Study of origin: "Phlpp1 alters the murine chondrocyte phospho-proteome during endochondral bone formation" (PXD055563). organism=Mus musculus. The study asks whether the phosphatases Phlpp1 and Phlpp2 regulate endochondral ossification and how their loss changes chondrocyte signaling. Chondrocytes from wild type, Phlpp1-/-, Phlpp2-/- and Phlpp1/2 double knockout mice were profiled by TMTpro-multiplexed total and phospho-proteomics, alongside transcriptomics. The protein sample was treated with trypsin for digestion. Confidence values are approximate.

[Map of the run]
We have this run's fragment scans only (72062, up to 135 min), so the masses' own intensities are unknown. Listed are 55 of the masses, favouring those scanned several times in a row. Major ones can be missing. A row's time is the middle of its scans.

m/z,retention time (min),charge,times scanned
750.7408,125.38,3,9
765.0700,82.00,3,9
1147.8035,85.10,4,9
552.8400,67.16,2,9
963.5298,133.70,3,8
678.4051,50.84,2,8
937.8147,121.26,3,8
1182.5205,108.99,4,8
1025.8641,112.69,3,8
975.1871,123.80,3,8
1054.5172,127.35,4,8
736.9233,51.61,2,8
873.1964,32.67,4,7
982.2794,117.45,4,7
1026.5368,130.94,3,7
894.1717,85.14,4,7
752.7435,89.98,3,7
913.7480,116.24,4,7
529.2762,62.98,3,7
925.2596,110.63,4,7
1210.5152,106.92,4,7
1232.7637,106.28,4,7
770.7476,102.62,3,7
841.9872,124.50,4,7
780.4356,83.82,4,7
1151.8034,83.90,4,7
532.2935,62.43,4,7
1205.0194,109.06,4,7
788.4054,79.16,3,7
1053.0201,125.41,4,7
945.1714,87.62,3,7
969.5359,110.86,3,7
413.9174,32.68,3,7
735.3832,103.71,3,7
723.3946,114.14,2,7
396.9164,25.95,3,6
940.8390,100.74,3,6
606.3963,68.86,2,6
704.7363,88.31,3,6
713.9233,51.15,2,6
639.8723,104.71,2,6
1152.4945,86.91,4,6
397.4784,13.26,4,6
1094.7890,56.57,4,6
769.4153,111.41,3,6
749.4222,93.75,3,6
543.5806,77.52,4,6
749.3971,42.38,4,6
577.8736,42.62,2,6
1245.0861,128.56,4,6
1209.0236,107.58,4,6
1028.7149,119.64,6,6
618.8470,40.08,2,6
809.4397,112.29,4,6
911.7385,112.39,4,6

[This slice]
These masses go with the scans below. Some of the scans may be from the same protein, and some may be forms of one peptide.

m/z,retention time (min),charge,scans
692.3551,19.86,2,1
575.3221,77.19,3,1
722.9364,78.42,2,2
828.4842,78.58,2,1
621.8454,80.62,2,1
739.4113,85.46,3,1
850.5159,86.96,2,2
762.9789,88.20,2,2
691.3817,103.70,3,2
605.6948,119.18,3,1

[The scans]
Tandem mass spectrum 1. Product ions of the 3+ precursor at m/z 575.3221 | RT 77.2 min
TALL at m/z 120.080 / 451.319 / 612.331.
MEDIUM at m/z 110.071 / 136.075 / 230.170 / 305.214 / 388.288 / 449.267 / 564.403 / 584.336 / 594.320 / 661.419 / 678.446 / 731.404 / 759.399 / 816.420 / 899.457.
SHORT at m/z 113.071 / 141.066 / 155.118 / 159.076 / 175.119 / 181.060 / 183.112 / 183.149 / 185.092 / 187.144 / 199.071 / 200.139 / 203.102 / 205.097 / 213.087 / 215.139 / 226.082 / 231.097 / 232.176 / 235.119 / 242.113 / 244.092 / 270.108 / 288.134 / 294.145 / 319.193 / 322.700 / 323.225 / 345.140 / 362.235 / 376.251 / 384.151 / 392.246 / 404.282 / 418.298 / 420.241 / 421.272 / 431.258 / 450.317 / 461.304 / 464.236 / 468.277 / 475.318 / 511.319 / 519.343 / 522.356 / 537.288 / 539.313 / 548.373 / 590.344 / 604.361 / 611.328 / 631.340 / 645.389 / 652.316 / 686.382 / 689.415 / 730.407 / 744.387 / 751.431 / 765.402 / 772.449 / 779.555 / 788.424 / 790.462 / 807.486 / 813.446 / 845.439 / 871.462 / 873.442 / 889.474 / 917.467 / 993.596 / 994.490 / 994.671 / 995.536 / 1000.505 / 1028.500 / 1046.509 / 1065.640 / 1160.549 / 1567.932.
Best match: [+304.2071]-GSYFGTENLK[+304.2071]
Confidence: near certain
Not ruled out: none found
Peak identities: y1+ (451.319) | b3+ (612.331) | imm. F (120.080) | b2+ (449.267) | b4+ (759.399) | a3+ (584.336) | b5+ (816.420) | tag ion (305.214) | y2+ (564.403) | y3+ (678.446) | b6-H2O+ (899.457) | imm. Y (136.075) | a4+ (731.404) | b3-H2O+ (594.320) | y3-NH3+ (661.419) | b6+ (917.467) | b1+ (362.235) | b2-H2O+ (431.258) | EN-H2O internal (226.082) | y4-NH3+ (790.462) | GT-H2O internal (141.066) | a2+ (421.272) | b7-H2O+ (1028.500) | b7+ (1046.509) | a6+ (889.474) | TE-H2O internal (213.087) | GT internal (159.076) | TE-CO internal (203.102) | TE internal (231.097) | EN internal (244.092) | b8+ (1160.549) | y4+ (807.486) | FG internal (205.097) | TEN internal (345.140) | a5+ (788.424)

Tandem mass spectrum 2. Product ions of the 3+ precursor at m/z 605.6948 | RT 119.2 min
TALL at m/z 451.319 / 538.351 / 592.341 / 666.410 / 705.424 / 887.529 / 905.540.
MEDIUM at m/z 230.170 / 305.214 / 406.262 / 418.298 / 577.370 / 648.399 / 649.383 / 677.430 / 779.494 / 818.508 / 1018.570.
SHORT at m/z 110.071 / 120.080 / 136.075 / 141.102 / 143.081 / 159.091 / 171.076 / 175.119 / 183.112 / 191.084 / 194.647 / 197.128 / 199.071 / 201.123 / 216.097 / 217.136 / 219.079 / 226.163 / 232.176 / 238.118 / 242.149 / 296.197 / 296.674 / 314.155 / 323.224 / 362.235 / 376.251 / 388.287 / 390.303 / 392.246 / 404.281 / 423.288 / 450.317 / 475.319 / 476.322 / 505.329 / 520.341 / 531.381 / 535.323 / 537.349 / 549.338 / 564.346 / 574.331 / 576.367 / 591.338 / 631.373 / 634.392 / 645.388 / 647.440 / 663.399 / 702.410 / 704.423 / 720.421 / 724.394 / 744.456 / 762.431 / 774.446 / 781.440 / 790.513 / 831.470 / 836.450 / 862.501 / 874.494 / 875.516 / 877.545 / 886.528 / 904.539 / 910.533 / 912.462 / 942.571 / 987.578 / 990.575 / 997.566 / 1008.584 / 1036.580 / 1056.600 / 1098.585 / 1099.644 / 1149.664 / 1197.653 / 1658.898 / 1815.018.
Best match: [+304.2071]-TWLLSMIQSK[+304.2071]
Confidence: near certain
Not ruled out: none found
Peak identities: b3+ (705.424) | b5-H2O+ (887.529) | y2+ (538.351) | b2+ (592.341) | b5+ (905.540) | y1+ (451.319) | y3+ (666.410) | b4+ (818.508) | y3-NH3+ (649.383) | y3-H2O+ (648.399) | b6-H2O+ (1018.570) | b1+ (406.262) | a3+ (677.430) | tag ion (305.214) | y4+ (779.494) | b6+ (1036.580) | b2-H2O+ (574.331) | LS-H2O internal (183.112) | a2+ (564.346) | IQ internal (242.149) | SM internal (219.079) | a6+ (1008.584) | LS internal (201.123) | a5+ (877.545) | SM-CO internal (191.084) | y2-H2O+ (520.341) | imm. W (159.091) | a4+ (790.513) | y6+ (997.566) | y1++ (226.163) | y5+ (910.533) | b7+ (1149.664) | QS internal (216.097)

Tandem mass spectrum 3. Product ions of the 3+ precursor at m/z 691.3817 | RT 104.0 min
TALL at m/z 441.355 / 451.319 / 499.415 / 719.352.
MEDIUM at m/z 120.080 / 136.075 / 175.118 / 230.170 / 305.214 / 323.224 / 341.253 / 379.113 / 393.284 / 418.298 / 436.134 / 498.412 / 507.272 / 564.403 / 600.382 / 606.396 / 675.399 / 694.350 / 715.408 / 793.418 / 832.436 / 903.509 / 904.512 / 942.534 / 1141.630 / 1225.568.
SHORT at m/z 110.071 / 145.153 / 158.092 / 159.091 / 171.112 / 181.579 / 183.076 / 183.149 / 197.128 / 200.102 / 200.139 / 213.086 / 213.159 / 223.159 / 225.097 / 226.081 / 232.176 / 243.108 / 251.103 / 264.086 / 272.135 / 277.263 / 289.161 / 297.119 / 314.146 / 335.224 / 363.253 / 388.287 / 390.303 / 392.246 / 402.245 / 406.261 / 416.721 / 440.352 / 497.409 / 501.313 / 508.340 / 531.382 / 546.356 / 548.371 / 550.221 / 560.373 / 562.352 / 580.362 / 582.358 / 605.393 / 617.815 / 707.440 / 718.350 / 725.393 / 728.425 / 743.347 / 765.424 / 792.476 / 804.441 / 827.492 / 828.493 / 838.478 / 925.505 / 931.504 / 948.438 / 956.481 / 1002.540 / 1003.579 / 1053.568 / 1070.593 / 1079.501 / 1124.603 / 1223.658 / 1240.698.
Best match: [+304.2071]-SDPDLVAQNIDVVLNR
Confidence: near certain
Not ruled out: none found
Peak identities: b4+ (719.352) | b5+ (832.436) | b2+ (507.272) | tag ion (305.214) | y5+ (600.382) | y6+ (715.408) | y8+ (942.534) | y10+ (1141.630) | a6+ (903.509) | y1+ (175.118) | b6+ (931.504) | y7+ (828.493) | b1+ (392.246) | y9+ (1070.593) | y4+ (501.313) | y9-NH3+ (1053.568) | y3+ (402.245) | y2-NH3+ (272.135) | y2+ (289.161) | a5+ (804.441) | y1-NH3+ (158.092) | y10-NH3+ (1124.603) | b7+ (1002.540) | AQN internal (314.146) | y8-NH3+ (925.505) | y11+ (1240.698)

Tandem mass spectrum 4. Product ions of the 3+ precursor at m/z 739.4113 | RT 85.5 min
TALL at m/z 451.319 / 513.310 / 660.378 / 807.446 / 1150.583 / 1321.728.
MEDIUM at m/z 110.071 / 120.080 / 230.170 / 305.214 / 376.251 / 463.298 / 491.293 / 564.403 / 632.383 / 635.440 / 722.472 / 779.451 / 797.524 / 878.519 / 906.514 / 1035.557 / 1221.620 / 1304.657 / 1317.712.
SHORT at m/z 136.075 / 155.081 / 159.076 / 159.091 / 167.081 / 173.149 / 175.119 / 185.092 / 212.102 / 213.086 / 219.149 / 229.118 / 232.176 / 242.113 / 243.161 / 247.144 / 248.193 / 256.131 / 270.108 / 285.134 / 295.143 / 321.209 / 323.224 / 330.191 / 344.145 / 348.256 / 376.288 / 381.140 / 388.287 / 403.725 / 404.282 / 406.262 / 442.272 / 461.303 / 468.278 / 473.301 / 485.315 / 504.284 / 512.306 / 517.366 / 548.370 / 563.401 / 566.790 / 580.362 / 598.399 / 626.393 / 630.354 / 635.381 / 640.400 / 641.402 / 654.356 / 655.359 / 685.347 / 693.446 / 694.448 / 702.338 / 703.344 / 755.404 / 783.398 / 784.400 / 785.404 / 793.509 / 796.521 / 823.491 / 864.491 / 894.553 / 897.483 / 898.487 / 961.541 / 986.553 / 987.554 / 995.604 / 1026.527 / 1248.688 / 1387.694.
Best match: [+304.2071]-AHFFVEDATTASALK[+304.2071]
Confidence: near certain
Not ruled out: none found
Peak identities: b3+ (660.378) | b2+ (513.310) | b7+ (1150.583) | b4+ (807.446) | y1+ (451.319) | b5+ (906.514) | imm. F (120.080) | a4+ (779.451) | y2+ (564.403) | tag ion (305.214) | b6+ (1035.557) | b1+ (376.251) | y4+ (722.472) | b8+ (1221.620) | a3+ (632.383) | a5+ (878.519) | y3+ (635.440) | imm. H (110.071) | b9-H2O+ (1304.657) | a2+ (485.315) | y5+ (793.509) | y6+ (894.553) | FF internal (295.143) | FV-CO internal (219.149) | VED internal (344.145) | b7-H2O++ (566.790) | FV internal (247.144) | VE internal (229.118) | a1+ (348.256) | HF internal (285.134) | y7+ (995.604) | AS internal (159.076)

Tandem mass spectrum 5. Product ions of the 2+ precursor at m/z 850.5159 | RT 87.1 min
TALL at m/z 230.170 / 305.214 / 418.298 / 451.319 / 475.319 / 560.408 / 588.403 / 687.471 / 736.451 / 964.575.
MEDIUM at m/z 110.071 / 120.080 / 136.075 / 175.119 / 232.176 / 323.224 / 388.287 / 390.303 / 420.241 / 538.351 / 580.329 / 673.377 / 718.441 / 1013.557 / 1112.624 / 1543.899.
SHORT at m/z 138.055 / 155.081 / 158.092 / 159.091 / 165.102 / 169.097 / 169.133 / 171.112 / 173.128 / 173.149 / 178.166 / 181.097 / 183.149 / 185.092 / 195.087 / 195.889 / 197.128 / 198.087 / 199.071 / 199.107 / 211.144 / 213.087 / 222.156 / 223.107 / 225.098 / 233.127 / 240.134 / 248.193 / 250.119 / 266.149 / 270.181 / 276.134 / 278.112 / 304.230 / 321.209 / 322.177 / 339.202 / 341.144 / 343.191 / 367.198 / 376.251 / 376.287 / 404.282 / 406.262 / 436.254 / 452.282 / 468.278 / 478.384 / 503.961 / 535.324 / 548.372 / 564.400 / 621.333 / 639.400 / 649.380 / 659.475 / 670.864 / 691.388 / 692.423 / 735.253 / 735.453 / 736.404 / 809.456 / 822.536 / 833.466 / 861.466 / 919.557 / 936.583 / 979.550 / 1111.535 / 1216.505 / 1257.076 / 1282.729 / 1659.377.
Best match: [+304.2071]-LGIVYNPTSK[+304.2071]
Confidence: near certain
Not ruled out: none found
Peak identities: b2+ (475.319) | b3+ (588.403) | y4+ (736.451) | tag ion (305.214) | b4+ (687.471) | y1+ (451.319) | b1+ (418.298) | a3+ (560.408) | b6+ (964.575) | y2+ (538.351) | a1+ (390.303) | imm. Y (136.075) | y6+ (1013.557) | y4-H2O+ (718.441) | y7+ (1112.624) | a4+ (659.475) | y3+ (639.400) | a6+ (936.583) | YN internal (278.112) | y9+ (1282.729) | GIV internal (270.181) | y5-NH3+ (833.466) | GI internal (171.112) | YN-CO internal (250.119) | PT-H2O internal (181.097) | PT internal (199.107)

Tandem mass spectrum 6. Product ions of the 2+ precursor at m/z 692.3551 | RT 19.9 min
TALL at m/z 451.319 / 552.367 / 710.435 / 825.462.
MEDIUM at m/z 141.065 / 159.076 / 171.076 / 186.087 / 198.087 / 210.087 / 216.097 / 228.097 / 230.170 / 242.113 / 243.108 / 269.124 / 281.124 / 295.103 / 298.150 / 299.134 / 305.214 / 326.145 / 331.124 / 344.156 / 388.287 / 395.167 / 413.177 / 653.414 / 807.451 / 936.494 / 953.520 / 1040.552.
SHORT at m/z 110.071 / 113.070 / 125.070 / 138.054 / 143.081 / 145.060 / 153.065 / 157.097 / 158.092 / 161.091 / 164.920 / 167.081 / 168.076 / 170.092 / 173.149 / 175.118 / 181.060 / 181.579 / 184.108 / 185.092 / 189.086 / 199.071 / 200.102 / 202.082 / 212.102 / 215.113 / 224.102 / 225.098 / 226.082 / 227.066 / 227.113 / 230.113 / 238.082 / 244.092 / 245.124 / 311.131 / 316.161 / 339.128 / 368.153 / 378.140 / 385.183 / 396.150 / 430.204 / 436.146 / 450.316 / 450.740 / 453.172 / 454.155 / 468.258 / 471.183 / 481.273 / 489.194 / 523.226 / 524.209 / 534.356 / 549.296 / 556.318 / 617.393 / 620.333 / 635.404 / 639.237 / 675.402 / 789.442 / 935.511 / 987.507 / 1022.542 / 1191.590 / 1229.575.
Best match: GGAGTSQDGTTK[+304.2071]
Confidence: near certain
Not ruled out: none found
Peak identities: y2+ (552.367) | y4+ (710.435) | y1+ (451.319) | y5+ (825.462) | y3+ (653.414) | b5-H2O+ (326.145) | SQ internal (216.097) | TS-H2O internal (171.076) | y7+ (1040.552) | GT internal (159.076) | SQ-H2O internal (198.087) | y6-NH3+ (936.494) | tag ion (305.214) | GT-H2O internal (141.065) | b6-H2O+ (413.177) | b3+ (186.087) | y5-H2O+ (807.451) | y6+ (953.520) | b5+ (344.156) | SQD internal (331.124) | b4+ (243.108) | AGT-H2O internal (212.102) | QD internal (244.092) | a4+ (215.113) | a5+ (316.161) | a3+ (158.092) | y6-H2O++ (468.258) | AGT internal (230.113) | y2-H2O+ (534.356) | b3-H2O+ (168.076) | y6-H2O+ (935.511) | y7-H2O+ (1022.542) | y3-H2O+ (635.404) | b4-H2O+ (225.098) | TS internal (189.086) | TS-CO internal (161.091)

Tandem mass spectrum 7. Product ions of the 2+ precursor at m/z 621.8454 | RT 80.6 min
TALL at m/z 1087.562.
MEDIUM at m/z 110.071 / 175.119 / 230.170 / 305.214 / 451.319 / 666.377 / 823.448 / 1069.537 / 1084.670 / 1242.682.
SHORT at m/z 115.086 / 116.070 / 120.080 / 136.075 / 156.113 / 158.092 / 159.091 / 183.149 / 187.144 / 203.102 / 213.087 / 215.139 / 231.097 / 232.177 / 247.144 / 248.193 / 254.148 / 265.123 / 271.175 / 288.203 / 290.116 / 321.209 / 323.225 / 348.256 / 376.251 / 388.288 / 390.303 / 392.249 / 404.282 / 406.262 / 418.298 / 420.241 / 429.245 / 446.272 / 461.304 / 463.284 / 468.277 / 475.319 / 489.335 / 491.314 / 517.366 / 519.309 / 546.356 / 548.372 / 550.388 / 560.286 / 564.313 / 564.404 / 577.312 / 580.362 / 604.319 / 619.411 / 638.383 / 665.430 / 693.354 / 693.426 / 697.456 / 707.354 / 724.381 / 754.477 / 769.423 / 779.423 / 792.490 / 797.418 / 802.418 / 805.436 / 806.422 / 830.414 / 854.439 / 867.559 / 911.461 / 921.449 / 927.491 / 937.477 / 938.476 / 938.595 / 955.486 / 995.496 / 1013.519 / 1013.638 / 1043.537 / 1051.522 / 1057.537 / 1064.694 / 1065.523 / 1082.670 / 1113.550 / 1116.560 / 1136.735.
Best match: [+304.2071]-DVFMGTIR
Confidence: near certain
Not ruled out: none found
Peak identities: y7+ (823.448) | y1+ (175.119) | precursor+ (1242.682) | tag ion (305.214) | b3+ (666.377) | imm. F (120.080) | b1+ (420.241) | b2+ (519.309) | y2-NH3+ (271.175) | b5+ (854.439) | y1-NH3+ (158.092) | b4+ (797.418) | y6+ (724.381) | y4+ (446.272) | y2+ (288.203) | y4-NH3+ (429.245) | y5+ (577.312) | b6+ (955.486) | b6-H2O+ M+1 (938.476) | y5-NH3+ (560.286) | a3+ (638.383) | b6-H2O+ (937.477) | y6-NH3+ (707.354) | a6+ (927.491) | a1+ (392.249) | y7-H2O+ (805.436) | MGT internal (290.116) | a2+ (491.314) | y7-NH3+ (806.422) | a4+ (769.423)

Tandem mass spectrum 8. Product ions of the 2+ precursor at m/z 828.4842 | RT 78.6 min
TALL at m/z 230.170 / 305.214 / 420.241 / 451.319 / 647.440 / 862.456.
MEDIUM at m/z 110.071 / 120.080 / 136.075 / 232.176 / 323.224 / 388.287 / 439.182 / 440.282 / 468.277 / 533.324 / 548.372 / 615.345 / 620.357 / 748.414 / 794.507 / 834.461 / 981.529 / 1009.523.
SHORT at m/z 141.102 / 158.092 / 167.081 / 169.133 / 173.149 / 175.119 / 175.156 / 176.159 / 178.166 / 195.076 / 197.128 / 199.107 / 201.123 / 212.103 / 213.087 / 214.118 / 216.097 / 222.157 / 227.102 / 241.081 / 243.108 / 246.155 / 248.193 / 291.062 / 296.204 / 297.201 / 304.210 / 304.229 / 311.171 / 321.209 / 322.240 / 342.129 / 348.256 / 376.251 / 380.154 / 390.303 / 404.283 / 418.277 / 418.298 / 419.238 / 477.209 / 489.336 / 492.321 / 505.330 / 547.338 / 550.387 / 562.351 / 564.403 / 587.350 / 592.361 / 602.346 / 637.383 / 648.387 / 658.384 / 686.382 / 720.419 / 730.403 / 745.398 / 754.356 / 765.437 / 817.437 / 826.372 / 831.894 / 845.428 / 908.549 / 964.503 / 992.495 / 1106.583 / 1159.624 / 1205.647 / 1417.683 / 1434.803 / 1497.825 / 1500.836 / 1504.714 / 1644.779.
Best match: [+304.2071]-DISQNFPVK[+304.2071]
Confidence: near certain
Not ruled out: none found
Peak identities: b1+ (420.241) | y1+ (451.319) | y3+ (647.440) | b5+ (862.456) | tag ion (305.214) | b2+ (533.324) | a6+ (981.529) | b6+ (1009.523) | b4+ (748.414) | b3+ (620.357) | imm. F (120.080) | y4+ (794.507) | a5+ (834.461) | a4+ (720.419) | a2+ (505.330) | y2+ (550.387) | SQ internal (216.097) | b4-H2O+ (730.403) | y5+ (908.549) | PV-CO internal (169.133) | a3+ (592.361) | b8+ (1205.647) | b3-H2O+ (602.346) | SQNF internal (477.209) | IS internal (201.123) | b6-NH3+ (992.495) | PV internal (197.128) | b5-NH3+ (845.428) | b7+ (1106.583) | QN internal (243.108)

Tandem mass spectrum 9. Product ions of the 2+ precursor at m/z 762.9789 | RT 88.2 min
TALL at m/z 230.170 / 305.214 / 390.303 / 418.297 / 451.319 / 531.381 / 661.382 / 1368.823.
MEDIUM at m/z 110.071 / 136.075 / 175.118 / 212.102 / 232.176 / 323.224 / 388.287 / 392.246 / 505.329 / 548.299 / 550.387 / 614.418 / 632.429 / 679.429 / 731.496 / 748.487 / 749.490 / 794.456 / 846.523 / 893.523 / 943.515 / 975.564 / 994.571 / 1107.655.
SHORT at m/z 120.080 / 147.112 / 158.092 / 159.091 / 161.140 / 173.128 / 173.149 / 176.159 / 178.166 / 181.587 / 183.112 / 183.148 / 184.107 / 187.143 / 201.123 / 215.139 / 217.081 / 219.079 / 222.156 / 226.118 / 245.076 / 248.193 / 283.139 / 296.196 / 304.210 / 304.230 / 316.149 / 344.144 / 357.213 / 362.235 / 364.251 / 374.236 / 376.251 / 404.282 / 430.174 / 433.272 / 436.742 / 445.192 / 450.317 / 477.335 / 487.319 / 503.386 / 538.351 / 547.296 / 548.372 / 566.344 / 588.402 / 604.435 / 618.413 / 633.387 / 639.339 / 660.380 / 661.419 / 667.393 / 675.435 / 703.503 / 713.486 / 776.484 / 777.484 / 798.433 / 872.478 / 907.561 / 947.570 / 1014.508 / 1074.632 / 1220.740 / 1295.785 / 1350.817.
Best match: [+304.2071]-ILTVDEVK[+304.2071]
Confidence: near certain
Not ruled out: none found
Peak identities: b1+ (418.297) | tag ion (305.214) | y1+ (451.319) | a1+ (390.303) | b2+ (531.381) | b5+ (846.523) | b3+ (632.429) | b6+ (975.564) | y3+ (679.429) | y2+ (550.387) | y4+ (794.456) | y7+ (1107.655) | b3-H2O+ (614.418) | y6+ (994.571) | b4+ (731.496) | y5+ (893.523) | b7+ (1074.632) | b4-H2O+ (713.486) | TV internal (201.123) | DE internal (245.076) | a6+ (947.570) | y3-H2O+ (661.419) | TVDE internal (445.192) | VDE internal (344.144) | a3+ (604.435) | a2+ (503.386) | a4+ (703.503) | DE-CO internal (217.081) | TV-CO internal (173.128) | LT internal (215.139) | TV-H2O internal (183.112) | LT-CO internal (187.143) | TVD internal (316.149)

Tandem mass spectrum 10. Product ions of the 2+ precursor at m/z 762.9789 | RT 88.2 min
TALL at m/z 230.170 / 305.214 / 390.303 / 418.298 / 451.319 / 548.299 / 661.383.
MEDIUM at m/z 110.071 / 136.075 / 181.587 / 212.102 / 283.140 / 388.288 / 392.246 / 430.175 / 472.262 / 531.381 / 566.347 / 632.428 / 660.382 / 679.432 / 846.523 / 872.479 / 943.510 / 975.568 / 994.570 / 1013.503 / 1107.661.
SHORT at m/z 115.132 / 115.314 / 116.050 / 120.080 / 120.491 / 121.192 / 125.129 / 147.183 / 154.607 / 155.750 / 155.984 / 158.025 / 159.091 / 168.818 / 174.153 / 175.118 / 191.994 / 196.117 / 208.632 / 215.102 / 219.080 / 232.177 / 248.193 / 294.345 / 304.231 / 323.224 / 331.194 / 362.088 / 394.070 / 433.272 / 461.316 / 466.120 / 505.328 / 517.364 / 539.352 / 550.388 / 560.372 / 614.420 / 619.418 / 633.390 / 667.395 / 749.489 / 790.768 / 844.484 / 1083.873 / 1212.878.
Same precursor as scan 9 and at about the same time. Shared peaks include that scan's b3+, b5+, b6+, y1+, y2+, y3+, y6+ and y7+.
Best match: [+304.2071]-ILTVDEVK[+304.2071]
Confidence: very likely
Not ruled out: none found
Peak identities: b1+ (418.298) | y1+ (451.319) | tag ion (305.214) | a1+ (390.303) | b2+ (531.381) | b5+ (846.523) | b6+ (975.568) | b3+ (632.428) | y7+ (1107.661) | y6+ (994.570) | y3+ (679.432) | b3-H2O+ (614.420) | y2+ (550.388)

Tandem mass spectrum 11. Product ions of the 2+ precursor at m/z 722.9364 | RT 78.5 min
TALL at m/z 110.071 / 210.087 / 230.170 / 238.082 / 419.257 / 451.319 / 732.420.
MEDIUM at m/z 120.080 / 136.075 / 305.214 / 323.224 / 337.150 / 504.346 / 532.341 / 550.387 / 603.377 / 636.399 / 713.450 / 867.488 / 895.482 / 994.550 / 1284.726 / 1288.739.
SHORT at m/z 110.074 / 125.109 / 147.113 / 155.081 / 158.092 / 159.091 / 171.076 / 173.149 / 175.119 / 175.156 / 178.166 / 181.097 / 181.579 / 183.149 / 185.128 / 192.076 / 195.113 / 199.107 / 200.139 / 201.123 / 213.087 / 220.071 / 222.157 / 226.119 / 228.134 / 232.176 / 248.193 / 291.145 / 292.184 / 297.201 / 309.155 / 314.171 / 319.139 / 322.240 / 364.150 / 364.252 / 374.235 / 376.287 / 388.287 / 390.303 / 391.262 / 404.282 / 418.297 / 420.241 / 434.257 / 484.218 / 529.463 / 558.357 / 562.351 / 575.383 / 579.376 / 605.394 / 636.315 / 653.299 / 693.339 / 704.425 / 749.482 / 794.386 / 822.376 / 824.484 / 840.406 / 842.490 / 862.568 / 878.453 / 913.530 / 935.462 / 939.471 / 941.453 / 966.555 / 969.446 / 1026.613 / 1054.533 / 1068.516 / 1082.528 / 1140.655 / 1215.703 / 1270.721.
Best match: [+304.2071]-NLAEYVK[+304.2071]
Confidence: near certain
Not ruled out: none found
Peak identities: y1+ (451.319) | b1+ (419.257) | b4+ (732.420) | b2+ (532.341) | b5+ (895.482) | tag ion (305.214) | b3+ (603.377) | y3+ (713.450) | y2+ (550.387) | b6+ (994.550) | a2+ (504.346) | a5+ (867.488) | imm. Y (136.075) | a1+ (391.262) | a4+ (704.425) | y5+ (913.530) | y4+ (842.490) | a3+ (575.383) | y6+ (1026.613) | a6+ (966.555) | LAE internal (314.171) | AEY internal (364.150) | b5-NH3+ (878.453) | y4-H2O+ (824.484)

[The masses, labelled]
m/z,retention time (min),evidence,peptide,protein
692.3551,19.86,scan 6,GGAGTSQDGTTK[+304.2071],Nxf1
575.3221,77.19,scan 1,[+304.2071]-GSYFGTENLK[+304.2071],Nxf1
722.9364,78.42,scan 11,[+304.2071]-NLAEYVK[+304.2071],Nxf1
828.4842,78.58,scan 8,[+304.2071]-DISQNFPVK[+304.2071],Uggt2
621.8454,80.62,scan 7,[+304.2071]-DVFMGTIR,Uggt2
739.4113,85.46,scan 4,[+304.2071]-AHFFVEDATTASALK[+304.2071],Nxf1
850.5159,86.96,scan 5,[+304.2071]-LGIVYNPTSK[+304.2071],Uggt2
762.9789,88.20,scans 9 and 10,[+304.2071]-ILTVDEVK[+304.2071],Uggt2
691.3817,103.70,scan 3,[+304.2071]-SDPDLVAQNIDVVLNR,Nxf1
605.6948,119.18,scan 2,[+304.2071]-TWLLSMIQSK[+304.2071],Nxf1

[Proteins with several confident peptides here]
- Scans 1, 2, 3, 4, 6 and 11: 6 peptides of Nuclear RNA export factor 1 (Nxf1, Q99JX7). These scans cover residues 105-116, 132-141, 158-172, 233-248, 374-383 and 430-436 of its 618 residues.
- Scans 5, 7, 8, 9 and 10: 4 peptides of UDP-glucose:glycoprotein glucosyltransferase 1 (Uggt2, E9Q4X2). These scans cover residues 325-333, 560-567, 646-653 and 762-771 of its 1504 residues.